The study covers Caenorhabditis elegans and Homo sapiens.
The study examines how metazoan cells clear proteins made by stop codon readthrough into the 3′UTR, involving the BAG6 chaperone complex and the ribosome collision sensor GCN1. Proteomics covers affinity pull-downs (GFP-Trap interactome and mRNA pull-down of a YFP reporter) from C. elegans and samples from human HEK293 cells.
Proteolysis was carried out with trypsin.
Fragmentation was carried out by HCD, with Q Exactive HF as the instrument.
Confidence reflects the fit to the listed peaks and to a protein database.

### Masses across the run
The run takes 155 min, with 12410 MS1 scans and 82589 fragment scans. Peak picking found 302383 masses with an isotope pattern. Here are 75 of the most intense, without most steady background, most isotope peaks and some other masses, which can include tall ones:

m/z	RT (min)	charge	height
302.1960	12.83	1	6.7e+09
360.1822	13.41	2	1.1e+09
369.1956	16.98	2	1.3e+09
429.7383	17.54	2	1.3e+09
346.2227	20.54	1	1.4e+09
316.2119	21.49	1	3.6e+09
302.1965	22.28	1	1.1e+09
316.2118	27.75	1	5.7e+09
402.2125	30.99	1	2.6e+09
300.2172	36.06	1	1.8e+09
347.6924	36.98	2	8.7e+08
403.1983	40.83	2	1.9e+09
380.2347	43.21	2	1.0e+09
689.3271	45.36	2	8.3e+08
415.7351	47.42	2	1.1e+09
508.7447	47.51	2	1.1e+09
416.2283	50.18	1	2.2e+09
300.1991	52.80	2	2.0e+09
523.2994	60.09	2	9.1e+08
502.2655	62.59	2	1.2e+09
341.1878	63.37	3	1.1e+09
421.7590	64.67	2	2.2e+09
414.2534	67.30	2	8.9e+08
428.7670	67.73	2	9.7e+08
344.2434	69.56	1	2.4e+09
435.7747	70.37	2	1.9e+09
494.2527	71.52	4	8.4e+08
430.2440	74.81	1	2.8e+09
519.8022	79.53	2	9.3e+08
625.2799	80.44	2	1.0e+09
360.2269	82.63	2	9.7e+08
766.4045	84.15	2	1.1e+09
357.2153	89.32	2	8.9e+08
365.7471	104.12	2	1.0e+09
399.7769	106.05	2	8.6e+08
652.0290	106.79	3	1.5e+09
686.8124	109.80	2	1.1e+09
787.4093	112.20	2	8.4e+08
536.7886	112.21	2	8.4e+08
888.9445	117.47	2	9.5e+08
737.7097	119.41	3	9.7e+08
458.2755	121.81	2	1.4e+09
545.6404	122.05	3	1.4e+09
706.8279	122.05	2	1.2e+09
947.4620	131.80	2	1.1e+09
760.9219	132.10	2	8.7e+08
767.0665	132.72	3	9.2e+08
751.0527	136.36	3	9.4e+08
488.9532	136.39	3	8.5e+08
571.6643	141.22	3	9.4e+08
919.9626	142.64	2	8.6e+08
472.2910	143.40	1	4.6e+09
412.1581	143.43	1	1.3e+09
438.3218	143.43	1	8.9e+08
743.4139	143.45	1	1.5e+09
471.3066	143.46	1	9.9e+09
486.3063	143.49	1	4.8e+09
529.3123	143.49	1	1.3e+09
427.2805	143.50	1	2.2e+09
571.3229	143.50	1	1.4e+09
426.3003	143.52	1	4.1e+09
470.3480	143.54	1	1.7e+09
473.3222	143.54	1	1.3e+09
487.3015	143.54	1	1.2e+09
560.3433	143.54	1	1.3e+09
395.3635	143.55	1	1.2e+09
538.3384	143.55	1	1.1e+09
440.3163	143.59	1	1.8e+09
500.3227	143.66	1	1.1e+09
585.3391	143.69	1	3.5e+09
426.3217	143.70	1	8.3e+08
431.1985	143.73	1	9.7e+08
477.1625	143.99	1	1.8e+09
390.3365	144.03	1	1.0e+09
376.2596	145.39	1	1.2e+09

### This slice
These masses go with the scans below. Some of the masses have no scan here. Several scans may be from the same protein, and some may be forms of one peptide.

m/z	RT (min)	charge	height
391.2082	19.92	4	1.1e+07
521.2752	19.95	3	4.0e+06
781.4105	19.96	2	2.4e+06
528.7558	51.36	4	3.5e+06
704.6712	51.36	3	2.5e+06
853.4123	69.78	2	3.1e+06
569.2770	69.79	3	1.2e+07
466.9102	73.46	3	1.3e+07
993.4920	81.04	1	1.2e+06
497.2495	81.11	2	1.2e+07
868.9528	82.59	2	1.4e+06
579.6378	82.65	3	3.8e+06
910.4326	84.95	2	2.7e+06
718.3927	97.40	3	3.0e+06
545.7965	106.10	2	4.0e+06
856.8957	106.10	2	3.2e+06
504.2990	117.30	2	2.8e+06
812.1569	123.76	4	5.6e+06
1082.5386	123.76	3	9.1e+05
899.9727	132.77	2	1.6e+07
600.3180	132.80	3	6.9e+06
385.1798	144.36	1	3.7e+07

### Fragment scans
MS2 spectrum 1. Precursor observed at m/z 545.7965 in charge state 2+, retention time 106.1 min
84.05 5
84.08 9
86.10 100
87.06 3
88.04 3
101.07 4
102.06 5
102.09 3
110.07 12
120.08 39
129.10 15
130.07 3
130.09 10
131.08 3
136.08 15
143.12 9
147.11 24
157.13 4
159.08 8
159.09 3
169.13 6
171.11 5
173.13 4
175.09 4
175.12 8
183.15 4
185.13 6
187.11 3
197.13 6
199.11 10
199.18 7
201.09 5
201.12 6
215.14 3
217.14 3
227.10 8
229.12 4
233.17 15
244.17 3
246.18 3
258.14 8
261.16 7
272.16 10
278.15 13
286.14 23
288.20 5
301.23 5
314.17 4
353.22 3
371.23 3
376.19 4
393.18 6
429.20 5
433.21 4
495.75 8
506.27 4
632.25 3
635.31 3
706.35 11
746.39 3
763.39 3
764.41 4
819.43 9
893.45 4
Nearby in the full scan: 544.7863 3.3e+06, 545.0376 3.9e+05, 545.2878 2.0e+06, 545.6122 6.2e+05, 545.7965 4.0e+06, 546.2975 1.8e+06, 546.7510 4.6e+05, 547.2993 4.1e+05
Suggested sequence: TGIIAEIDMK
P(correct): 99%
Protein: Strictosidine synthase conserved region domain-containing protein (CELE_T12G3.4, Q22437)
Labelled peaks:
84.05	E-H2O immonium
84.08	K-NH3 immonium
86.10	L/I immonium
88.04	D immonium
102.06	E immonium
129.10	y1-H2O
130.09	y1-NH3
131.08	a2
147.11	y1
159.08	b2
244.17	a3
272.16	b3
278.15	y2
314.17	int. IAE
393.18	y3
429.20	int. AEID
506.27	y4
635.31	y5
706.35	y6
819.43	y7

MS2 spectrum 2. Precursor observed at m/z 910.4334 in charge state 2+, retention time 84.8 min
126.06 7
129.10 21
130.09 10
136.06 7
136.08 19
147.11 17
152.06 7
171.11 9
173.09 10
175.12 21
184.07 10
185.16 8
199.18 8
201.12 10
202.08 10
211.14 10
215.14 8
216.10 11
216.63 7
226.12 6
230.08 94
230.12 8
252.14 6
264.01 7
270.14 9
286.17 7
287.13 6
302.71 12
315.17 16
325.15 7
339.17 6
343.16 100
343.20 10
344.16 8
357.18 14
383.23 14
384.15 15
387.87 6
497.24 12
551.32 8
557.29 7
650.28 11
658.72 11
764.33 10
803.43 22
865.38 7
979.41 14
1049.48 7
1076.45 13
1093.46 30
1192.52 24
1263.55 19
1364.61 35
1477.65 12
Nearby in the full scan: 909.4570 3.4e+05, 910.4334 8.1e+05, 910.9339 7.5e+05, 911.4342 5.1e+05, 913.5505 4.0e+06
Suggested sequence: NDIITAVNNTNC(+57.02)EN(+0.98)VK
P(correct): 90%
Protein: Disks large homolog 1 (dlg-1, G5ECY0)
Labelled peaks:
129.10	y1-H2O
130.09	y1-NH3
147.11	y1
171.11	int. AV
173.09	int. TA
202.08	a2
215.14	int. IT
216.10	int. NT
230.08	b2
286.17	int. ITA
315.17	a3
325.15	b3-H2O
343.16	b3
557.29	b5
650.28	y5
764.33	y6
865.38	y7
979.41	y8
1093.46	y9
1192.52	y10
1263.55	y11
1364.61	y12

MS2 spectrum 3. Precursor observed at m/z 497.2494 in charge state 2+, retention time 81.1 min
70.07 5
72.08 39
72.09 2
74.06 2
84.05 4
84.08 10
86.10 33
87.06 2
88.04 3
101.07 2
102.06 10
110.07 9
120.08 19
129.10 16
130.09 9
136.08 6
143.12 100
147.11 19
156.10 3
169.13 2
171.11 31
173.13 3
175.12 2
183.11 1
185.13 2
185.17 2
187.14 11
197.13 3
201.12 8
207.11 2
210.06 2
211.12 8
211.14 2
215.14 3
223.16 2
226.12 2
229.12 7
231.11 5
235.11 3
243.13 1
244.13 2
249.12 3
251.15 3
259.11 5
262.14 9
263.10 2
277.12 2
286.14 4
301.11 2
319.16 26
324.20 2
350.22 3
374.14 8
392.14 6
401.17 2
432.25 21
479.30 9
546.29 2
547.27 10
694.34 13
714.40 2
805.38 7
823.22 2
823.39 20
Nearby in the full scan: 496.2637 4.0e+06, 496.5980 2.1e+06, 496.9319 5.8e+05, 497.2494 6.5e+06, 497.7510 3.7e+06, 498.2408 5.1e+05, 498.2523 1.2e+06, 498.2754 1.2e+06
Suggested sequence: AVEFDLGDK
P(correct): 99%
Protein: Strictosidine synthase conserved region domain-containing protein (CELE_T12G3.4, Q22437)
Labelled peaks:
72.08	V immonium
84.05	E-H2O immonium
84.08	K-NH3 immonium
86.10	L/I immonium
88.04	D immonium
102.06	E immonium
120.08	F immonium
129.10	y1-H2O
130.09	y1-NH3
143.12	a2
147.11	y1
171.11	b2
201.12	int. VE-CO
229.12	int. VE
235.11	int. FD-CO
244.13	y2-H2O
249.12	int. EF-CO
259.11	int. EF-H2O
262.14	y2
263.10	int. FD
277.12	int. EF
286.14	int. DLG
319.16	y3
374.14	int. EFD-H2O
392.14	int. EFD
401.17	int. DLGD
432.25	y4
547.27	y5
694.34	y6
805.38	y7-H2O
823.39	y7

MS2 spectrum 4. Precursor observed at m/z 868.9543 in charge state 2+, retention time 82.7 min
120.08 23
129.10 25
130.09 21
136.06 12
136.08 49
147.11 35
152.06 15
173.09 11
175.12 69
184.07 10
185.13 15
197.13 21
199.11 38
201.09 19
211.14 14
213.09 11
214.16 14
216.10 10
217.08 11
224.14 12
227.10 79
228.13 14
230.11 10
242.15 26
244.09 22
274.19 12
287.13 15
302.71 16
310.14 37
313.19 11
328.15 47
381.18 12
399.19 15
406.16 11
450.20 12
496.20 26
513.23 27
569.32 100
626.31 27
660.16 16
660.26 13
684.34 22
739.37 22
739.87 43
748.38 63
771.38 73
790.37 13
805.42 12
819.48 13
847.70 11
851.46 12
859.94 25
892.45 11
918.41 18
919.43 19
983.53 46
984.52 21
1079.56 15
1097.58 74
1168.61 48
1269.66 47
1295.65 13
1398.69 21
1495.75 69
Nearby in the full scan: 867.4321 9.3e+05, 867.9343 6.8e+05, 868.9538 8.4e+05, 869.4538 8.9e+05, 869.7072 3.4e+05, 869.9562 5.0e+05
Suggested sequence: GALPETANIVSDGHTVR
P(correct): 99%
Protein: Cysteine and histidine-rich domain-containing protein 1 (chp-1, G5EEI8)
Labelled peaks:
173.09	int. TA
175.12	y1
185.13	int. AL
199.11	int. PE-CO
211.14	int. LP
214.16	a3
224.14	b3-H2O
227.10	int. PE
228.13	int. NI
242.15	b3
274.19	y2
287.13	int. TAN
310.14	int. PET-H2O
328.15	int. PET
399.19	int. PETA
513.23	int. PETAN
569.32	y5
626.31	int. PETANI
684.34	y6
739.37	y14-H2O^2+
739.87	y14-NH3^2+
748.38	y14^2+
771.38	y7
859.94	parent-H2O^2+
983.53	y9
1079.56	y10-H2O
1097.58	y10
1168.61	y11
1269.66	y12
1398.69	y13
1495.75	y14

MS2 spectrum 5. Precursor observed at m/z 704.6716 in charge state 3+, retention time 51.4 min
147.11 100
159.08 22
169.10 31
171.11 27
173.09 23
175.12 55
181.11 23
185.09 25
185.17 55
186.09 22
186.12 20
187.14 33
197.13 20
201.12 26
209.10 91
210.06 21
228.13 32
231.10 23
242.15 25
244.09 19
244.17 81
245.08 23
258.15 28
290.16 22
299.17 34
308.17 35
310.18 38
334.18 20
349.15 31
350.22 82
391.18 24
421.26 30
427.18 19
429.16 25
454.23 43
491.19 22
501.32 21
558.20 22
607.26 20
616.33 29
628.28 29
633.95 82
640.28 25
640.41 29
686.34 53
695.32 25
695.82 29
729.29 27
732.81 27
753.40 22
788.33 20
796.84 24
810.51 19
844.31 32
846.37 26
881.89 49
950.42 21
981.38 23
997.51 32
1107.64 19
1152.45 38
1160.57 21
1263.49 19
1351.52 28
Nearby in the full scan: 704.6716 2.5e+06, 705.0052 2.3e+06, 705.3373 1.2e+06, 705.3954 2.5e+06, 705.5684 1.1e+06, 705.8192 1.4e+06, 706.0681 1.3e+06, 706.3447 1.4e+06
Suggested sequence: IVHAVQLAQGNHDC(+57.02)DGSYK
P(correct): 99%
Protein: Strictosidine synthase conserved region domain-containing protein (CELE_T12G3.4, Q22437)
Labelled peaks:
147.11	y1
185.17	a2
299.17	int. AVQ
308.17	int. VHA
310.18	y2
350.22	b3
421.26	b4
454.23	y4
491.19	y8^2+
633.95	y17^3+
729.29	y6
732.81	y13^2+
788.33	y14-NH3^2+
796.84	y14^2+
844.31	y7
846.37	y15^2+
881.89	y16^2+
950.42	y17^2+
981.38	y8
1152.45	y10
1263.49	y11-NH3
1351.52	y12

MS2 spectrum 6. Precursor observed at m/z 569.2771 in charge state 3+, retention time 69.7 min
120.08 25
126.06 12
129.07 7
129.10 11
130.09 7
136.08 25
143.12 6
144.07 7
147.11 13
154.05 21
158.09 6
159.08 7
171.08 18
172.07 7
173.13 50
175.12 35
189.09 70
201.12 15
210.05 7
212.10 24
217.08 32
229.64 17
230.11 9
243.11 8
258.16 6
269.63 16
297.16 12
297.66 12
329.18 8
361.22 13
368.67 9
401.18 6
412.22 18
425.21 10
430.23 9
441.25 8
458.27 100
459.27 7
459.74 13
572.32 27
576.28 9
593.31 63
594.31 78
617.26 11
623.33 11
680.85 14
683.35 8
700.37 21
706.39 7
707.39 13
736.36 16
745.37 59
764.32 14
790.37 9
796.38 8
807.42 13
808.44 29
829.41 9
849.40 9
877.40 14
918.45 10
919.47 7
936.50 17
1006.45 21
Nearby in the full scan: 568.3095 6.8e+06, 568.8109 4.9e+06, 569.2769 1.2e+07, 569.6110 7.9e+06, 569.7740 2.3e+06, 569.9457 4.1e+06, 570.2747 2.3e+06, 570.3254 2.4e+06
Suggested sequence: SEEDRFLEQNPSVR
P(correct): 99%
Protein: Strictosidine synthase conserved region domain-containing protein (CELE_T12G3.4, Q22437)
Labelled peaks:
120.08	F immonium
158.09	y1-NH3
175.12	y1
189.09	a2
212.10	int. NP
217.08	b2
229.64	y4^2+
243.11	int. QN
361.22	y3
401.18	int. EDR
441.25	y4-NH3
458.27	y4
572.32	y5
617.26	b5
623.33	y10^2+
680.85	y11^2+
683.35	y6-NH3
700.37	y6
745.37	y12^2+
764.32	b6
829.41	y7
877.40	b7
1006.45	b8
Probable co-eluting peptide: SLQTIPAYSR/2 at m/z 568.31, with b2 201.12, b3 329.18, b4 430.23, y5 593.31, y6 706.39

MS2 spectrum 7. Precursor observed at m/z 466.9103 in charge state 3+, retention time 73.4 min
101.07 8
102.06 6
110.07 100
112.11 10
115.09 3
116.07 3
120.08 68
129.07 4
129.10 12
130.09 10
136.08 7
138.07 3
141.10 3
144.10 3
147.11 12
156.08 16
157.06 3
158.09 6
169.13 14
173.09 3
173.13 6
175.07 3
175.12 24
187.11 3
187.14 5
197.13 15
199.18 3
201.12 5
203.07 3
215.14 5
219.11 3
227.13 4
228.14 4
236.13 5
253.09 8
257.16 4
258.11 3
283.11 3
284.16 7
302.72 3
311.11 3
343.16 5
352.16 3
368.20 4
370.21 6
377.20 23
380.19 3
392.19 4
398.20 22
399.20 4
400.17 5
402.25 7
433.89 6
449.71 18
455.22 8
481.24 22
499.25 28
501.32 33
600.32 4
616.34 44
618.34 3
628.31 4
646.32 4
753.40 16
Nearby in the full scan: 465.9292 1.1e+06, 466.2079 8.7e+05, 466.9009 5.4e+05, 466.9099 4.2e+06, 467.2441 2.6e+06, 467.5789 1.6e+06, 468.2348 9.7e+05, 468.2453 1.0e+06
Suggested sequence: QQLEFEAQHIR
P(correct): 70%
Protein: Adenomatous polyposis coli protein 2 (APC2, O95996, Homo sapiens), if the peptide is right
Labelled peaks:
101.07	a1
102.06	E immonium
110.07	H immonium
120.08	F immonium
158.09	y1-NH3
175.12	y1
368.20	y6-H2O^2+
370.21	b3
377.20	y6^2+
481.24	b4-H2O
499.25	b4
628.31	b5-H2O
646.32	b5
753.40	y6

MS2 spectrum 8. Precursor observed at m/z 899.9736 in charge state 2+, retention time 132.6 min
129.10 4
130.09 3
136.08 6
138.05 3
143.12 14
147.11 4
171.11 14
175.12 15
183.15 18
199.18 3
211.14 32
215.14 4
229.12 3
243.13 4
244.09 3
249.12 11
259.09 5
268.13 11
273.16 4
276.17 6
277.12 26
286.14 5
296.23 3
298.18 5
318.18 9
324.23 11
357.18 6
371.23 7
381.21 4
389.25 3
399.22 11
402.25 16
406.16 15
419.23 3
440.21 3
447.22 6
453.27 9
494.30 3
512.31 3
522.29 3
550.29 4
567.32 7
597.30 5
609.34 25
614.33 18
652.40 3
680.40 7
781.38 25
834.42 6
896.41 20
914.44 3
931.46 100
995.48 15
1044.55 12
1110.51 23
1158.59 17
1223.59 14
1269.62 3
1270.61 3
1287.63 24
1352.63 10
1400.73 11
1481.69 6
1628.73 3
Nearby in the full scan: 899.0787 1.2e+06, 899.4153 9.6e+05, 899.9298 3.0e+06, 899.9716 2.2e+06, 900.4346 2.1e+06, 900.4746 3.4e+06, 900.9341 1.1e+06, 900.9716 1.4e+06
Suggested sequence: TSPLIENLPGYPDNIR
P(correct): 99%
Protein: Strictosidine synthase conserved region domain-containing protein (CELE_T12G3.4, Q22437)
Labelled peaks:
136.08	Y immonium
175.12	y1
183.15	int. PL-CO
211.14	int. PL
215.14	int. IE-CO
243.13	int. IE
244.09	int. EN
268.13	b3-H2O
286.14	b3
298.18	int. SPL
324.23	int. PLI
357.18	int. IEN
371.23	a4
381.21	b4-H2O
399.22	b4
402.25	y3
440.21	int. PDNI
453.27	int. PLIE
494.30	b5-H2O
512.31	b5
567.32	int. PLIEN
597.30	y5-NH3
614.33	y5
680.40	int. PLIENL
834.42	y7
914.44	y8-NH3
931.46	y8
1044.55	y9
1158.59	y10
1269.62	y11-H2O
1270.61	y11-NH3
1287.63	y11
1400.73	y12
Probable co-eluting peptide: AVFEELDVDGDGYITR/2 at m/z 899.93, with b2 171.11, y2 276.17, b3 318.18, y3 389.25, b4 447.22, y5 609.34, y7 781.38, y8 896.41, y9 995.48, y10 1110.51, y11 1223.59, y12 1352.63

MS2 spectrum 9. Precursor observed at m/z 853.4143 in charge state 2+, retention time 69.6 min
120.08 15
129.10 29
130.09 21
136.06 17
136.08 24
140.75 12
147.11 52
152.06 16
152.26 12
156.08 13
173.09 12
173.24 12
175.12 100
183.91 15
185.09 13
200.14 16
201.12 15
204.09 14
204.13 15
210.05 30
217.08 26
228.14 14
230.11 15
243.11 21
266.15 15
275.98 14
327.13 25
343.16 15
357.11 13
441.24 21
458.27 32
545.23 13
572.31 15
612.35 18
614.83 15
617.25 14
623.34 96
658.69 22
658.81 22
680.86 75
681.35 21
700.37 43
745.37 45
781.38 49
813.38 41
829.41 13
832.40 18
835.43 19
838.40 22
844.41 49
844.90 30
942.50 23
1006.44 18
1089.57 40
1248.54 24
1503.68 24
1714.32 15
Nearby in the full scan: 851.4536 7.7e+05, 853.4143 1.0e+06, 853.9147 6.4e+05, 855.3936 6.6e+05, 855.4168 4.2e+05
The same neutral mass as scan 6, in a different charge state and at about the same time. Shared peaks include that scan's y1, y4, y5, y6, y7, y10^2+, y11^2+ and y12^2+.
Suggested sequence: SEEDRFLEQNPSVR
P(correct): 99%
Protein: Strictosidine synthase conserved region domain-containing protein (CELE_T12G3.4, Q22437)
Labelled peaks:
120.08	F immonium
175.12	y1
185.09	int. PS
217.08	b2
243.11	int. QN
441.24	y4-NH3
458.27	y4
572.31	y5
614.83	y10-NH3^2+
617.25	b5
623.34	y10^2+
680.86	y11^2+
700.37	y6
745.37	y12^2+
829.41	y7
844.41	parent-H2O^2+
844.90	parent-NH3^2+
942.50	y8
1006.44	b8
1089.57	y9
1248.54	b10

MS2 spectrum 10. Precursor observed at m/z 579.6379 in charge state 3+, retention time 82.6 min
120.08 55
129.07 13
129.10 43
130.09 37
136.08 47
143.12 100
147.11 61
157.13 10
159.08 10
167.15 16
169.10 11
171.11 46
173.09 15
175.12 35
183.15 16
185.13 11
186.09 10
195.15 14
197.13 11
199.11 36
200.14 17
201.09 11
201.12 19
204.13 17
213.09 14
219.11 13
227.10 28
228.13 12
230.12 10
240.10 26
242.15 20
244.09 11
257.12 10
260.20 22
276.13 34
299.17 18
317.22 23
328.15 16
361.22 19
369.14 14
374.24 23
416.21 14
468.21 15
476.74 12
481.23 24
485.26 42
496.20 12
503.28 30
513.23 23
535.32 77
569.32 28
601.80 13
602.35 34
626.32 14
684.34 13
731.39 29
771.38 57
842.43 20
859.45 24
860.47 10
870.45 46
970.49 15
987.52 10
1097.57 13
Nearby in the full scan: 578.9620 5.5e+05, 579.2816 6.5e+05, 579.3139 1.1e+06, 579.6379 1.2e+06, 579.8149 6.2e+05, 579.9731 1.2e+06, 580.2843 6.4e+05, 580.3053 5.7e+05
The same neutral mass as scan 4, in a different charge state and at about the same time. The peaks in common include scan 4's b3, y1, y5, y6, y7 and y10.
Suggested sequence: GALPETANIVSDGHTVR
P(correct): 99%
Protein: Cysteine and histidine-rich domain-containing protein 1 (chp-1, G5EEI8)
Labelled peaks:
129.07	b2
175.12	y1
242.15	b3
569.32	y5
684.34	y6
771.38	y7
870.45	y8
1097.57	y10

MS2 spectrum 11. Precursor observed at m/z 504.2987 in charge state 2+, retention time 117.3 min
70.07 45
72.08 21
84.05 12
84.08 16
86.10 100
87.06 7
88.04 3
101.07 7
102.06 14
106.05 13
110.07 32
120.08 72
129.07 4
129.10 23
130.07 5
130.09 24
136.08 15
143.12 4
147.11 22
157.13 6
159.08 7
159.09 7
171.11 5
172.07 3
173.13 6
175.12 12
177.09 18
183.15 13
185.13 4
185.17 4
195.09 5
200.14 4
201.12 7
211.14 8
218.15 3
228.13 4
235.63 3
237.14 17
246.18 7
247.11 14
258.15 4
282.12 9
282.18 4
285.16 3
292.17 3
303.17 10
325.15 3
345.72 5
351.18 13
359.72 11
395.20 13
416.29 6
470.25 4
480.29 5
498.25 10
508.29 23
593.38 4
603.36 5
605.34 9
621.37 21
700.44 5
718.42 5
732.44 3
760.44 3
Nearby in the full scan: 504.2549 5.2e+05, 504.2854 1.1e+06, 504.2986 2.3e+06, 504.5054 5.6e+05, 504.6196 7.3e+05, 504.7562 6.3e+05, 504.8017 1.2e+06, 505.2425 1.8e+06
Suggested sequence: SGHLLIPIAS
P(correct): 99%
Protein: Strictosidine synthase conserved region domain-containing protein (CELE_T12G3.4, Q22437)
Labelled peaks:
70.07	P immonium
86.10	L/I immonium
88.04	y1-H2O
106.05	y1
110.07	H immonium
159.08	y2-H2O
177.09	y2
282.12	b3
282.18	int. PIA
359.72	b7^2+
395.20	b4
480.29	a5
508.29	b5
593.38	a6
603.36	b6-H2O
621.37	b6
718.42	b7

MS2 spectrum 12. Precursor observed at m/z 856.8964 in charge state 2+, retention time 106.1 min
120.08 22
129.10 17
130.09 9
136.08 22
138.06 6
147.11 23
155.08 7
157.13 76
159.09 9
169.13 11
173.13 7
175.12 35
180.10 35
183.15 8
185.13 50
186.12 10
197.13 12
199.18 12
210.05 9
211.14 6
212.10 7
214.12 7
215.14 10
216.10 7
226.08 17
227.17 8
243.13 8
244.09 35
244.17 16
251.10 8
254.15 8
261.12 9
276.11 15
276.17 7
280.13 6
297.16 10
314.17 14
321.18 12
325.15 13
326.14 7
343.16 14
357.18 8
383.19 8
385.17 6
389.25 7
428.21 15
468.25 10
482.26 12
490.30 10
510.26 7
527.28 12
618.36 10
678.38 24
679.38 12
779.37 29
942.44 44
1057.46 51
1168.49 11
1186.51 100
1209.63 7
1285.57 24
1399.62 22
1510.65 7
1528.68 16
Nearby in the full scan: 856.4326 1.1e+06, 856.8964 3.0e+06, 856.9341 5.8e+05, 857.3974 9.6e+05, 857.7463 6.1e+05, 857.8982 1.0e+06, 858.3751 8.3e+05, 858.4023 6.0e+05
Suggested sequence: AIENVEDYC(+57.02)Q(+0.98)TLTR
P(correct): 98%
Protein: Disks large homolog 1 (dlg-1, G5ECY0)
Labelled peaks:
136.08	Y immonium
157.13	a2
175.12	y1
185.13	b2
186.12	int. NV-CO
197.13	int. TL-H2O
214.12	int. NV
215.14	int. TL
216.10	int. EN-CO
226.08	int. EN-H2O
243.13	int. IE
244.09	int. EN
276.17	y2
314.17	b3
325.15	int. ENV-H2O
343.16	int. ENV
357.18	int. IEN
389.25	y3
428.21	b4
490.30	y4
510.26	b5-NH3
527.28	b5
779.37	y6
942.44	y7
1057.46	y8
1168.49	y9-H2O
1186.51	y9
1285.57	y10
1399.62	y11
1510.65	y12-H2O

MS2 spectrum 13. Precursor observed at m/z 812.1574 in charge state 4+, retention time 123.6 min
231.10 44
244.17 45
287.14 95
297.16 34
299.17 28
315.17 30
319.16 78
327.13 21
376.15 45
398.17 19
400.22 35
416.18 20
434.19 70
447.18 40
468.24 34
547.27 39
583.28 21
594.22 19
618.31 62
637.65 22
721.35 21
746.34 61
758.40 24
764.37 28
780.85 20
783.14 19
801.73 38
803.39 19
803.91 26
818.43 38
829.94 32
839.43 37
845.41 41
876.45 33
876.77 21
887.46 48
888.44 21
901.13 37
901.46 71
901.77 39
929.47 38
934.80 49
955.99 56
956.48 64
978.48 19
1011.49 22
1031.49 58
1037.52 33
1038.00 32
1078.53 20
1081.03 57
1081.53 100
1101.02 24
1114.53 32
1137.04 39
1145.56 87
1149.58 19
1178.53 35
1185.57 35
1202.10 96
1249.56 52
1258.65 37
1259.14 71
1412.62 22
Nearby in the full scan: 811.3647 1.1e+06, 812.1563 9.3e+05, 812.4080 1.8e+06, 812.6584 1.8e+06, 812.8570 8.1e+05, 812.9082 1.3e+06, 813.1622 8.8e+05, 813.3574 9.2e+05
Suggested sequence: VNTETGQIIESYHDQTGRVEAVSIAIDDGK
P(correct): 99%
Protein: Strictosidine synthase conserved region domain-containing protein (CELE_T12G3.4, Q22437)
Labelled peaks:
231.10	int. TE
287.14	int. TGQ
297.16	b3-H2O
299.17	int. GQI
315.17	b3
319.16	y3
400.22	int. TGQI
416.18	y4-H2O
434.19	y4
547.27	y5
618.31	y6
637.65	y18^3+
801.73	y22^3+
818.43	y8
829.94	y16^2+
839.43	y23^3+
876.77	b24^3+
887.46	y17^2+
901.13	y25^3+
901.46	y25^3+ iso1
934.80	y26^3+
955.99	y18^2+
1011.49	y28^3+
1037.52	y19^2+
1081.03	y20^2+
1081.53	y20^2+ iso1
1137.04	y21-NH3^2+
1145.56	y21^2+
1202.10	y22^2+
1258.65	y23^2+

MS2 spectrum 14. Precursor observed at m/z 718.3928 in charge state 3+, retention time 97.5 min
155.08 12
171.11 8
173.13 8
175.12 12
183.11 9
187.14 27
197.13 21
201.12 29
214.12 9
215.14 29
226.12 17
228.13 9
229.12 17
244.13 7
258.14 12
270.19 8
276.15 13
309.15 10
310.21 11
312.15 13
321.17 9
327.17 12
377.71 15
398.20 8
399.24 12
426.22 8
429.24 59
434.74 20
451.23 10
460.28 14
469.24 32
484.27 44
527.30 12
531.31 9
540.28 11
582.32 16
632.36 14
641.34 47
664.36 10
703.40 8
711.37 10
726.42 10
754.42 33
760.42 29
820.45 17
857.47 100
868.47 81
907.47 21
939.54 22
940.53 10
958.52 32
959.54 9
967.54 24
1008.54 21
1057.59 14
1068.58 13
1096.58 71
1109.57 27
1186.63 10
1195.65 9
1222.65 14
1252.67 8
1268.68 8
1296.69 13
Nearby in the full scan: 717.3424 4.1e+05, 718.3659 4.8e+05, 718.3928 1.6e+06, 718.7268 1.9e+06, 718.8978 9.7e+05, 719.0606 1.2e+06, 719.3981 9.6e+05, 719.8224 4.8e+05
Suggested sequence: RIEQNLNVEVTPGATAAIEK
P(correct): 99%
Protein: Cysteine and histidine-rich domain-containing protein 1 (chp-1, G5EEI8)
Labelled peaks:
155.08	int. PG
173.13	int. VT-CO
183.11	int. VT-H2O
201.12	int. VT
214.12	int. NV
226.12	int. PGA
228.13	int. NL
229.12	int. VE
244.13	int. ATA
258.14	y2-H2O
270.19	b2
276.15	y2
321.17	b5^2+
327.17	int. TPGA
377.71	b6^2+
398.20	int. PGATA
399.24	b3
426.22	b7-NH3^2+
429.24	y9^2+
434.74	b7^2+
460.28	y4
469.24	int. PGATAA
484.27	b8^2+
527.30	b4
531.31	y5
540.28	b9-NH3^2+
632.36	y6
641.34	b5
703.40	y7
726.42	a6
754.42	b6
760.42	y8
857.47	y9
868.47	b7
939.54	a8
958.52	y10
967.54	b8
1057.59	y11
1068.58	a9
1096.58	b9
1186.63	y12
1195.65	b10
1268.68	y13-NH3
1296.69	b11

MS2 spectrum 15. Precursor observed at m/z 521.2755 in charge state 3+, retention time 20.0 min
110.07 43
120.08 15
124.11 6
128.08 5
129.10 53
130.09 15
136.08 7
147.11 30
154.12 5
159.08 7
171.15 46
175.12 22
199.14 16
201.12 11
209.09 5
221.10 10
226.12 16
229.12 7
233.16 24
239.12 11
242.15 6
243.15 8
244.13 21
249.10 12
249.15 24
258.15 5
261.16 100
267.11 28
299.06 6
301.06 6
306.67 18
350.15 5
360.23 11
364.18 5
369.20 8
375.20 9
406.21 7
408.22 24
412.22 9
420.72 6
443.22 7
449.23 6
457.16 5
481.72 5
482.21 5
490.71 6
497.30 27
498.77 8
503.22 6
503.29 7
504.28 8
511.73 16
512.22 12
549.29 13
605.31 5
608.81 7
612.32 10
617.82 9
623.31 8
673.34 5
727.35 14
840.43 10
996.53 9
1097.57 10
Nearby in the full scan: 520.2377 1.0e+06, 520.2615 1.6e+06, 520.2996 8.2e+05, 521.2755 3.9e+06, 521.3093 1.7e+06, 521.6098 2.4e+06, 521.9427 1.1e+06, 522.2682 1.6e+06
Suggested sequence: VVEHTGVIDDHGRK
P(correct): 99%
Protein: Disks large homolog 1 (dlg-1, G5ECY0)
Labelled peaks:
110.07	H immonium
129.10	y1-H2O
130.09	y1-NH3
147.11	y1
171.15	a2
199.14	b2
249.15	y4^2+
258.15	int. TGV
306.67	y5^2+
360.23	y3
364.18	y6^2+
412.22	y11^3+
420.72	y7^2+
497.30	y4
498.77	y9^2+
549.29	y10^2+
605.31	b6-H2O
608.81	y11-H2O^2+
612.32	y5
617.82	y11^2+
623.31	b6
673.34	y12-H2O^2+
727.35	y6
840.43	y7
996.53	y9
1097.57	y10

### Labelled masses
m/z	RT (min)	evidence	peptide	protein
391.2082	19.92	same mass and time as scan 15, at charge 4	VVEHTGVIDDHGRK	dlg-1
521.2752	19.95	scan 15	VVEHTGVIDDHGRK	dlg-1
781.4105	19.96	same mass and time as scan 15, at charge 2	VVEHTGVIDDHGRK	dlg-1
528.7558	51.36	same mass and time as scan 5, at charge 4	IVHAVQLAQGNHDC(+57.02)DGSYK	Strictosidine synthase conserved region domain-containing protein (Q22437)
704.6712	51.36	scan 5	IVHAVQLAQGNHDC(+57.02)DGSYK	Strictosidine synthase conserved region domain-containing protein (Q22437)
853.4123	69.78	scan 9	SEEDRFLEQNPSVR	Strictosidine synthase conserved region domain-containing protein (Q22437)
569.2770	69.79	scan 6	SEEDRFLEQNPSVR	Strictosidine synthase conserved region domain-containing protein (Q22437)
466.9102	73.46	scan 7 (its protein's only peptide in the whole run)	QQLEFEAQHIR (uncertain)	APC2, if the peptide is right (rests on one peptide)
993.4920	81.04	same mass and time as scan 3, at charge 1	AVEFDLGDK	Strictosidine synthase conserved region domain-containing protein (Q22437)
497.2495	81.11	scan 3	AVEFDLGDK	Strictosidine synthase conserved region domain-containing protein (Q22437)
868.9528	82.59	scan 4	GALPETANIVSDGHTVR	chp-1
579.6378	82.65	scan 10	GALPETANIVSDGHTVR	chp-1
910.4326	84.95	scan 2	NDIITAVNNTNC(+57.02)EN(+0.98)VK	dlg-1
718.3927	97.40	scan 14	RIEQNLNVEVTPGATAAIEK	chp-1
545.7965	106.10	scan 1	TGIIAEIDMK	Strictosidine synthase conserved region domain-containing protein (Q22437)
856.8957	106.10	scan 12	AIENVEDYC(+57.02)Q(+0.98)TLTR	dlg-1
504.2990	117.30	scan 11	SGHLLIPIAS	Strictosidine synthase conserved region domain-containing protein (Q22437)
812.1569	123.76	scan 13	VNTETGQIIESYHDQTGRVEAVSIAIDDGK	Strictosidine synthase conserved region domain-containing protein (Q22437)
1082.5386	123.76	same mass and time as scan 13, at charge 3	VNTETGQIIESYHDQTGRVEAVSIAIDDGK	Strictosidine synthase conserved region domain-containing protein (Q22437)
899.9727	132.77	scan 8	TSPLIENLPGYPDNIR	Strictosidine synthase conserved region domain-containing protein (Q22437)
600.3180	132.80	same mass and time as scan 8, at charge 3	TSPLIENLPGYPDNIR	Strictosidine synthase conserved region domain-containing protein (Q22437)
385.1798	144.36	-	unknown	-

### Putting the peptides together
- Scans 1, 3, 5, 6, 8, 9, 11 and 13: 7 peptides of Strictosidine synthase conserved region domain-containing protein (CELE_T12G3.4, Q22437). These scans cover residues 77-85, 130-139, 145-163, 327-342, 346-355, 358-371 and 400-429 of its 447 residues.
- Scans 2, 12 and 15: 3 peptides of Disks large homolog 1 (dlg-1, G5ECY0). These scans cover residues 12-25, 184-197 and 251-266 of its 967 residues.
- Scans 4, 10 and 14: 2 peptides of Cysteine and histidine-rich domain-containing protein 1 (chp-1, G5EEI8). These scans cover residues 113-132 and 240-256 of its 321 residues.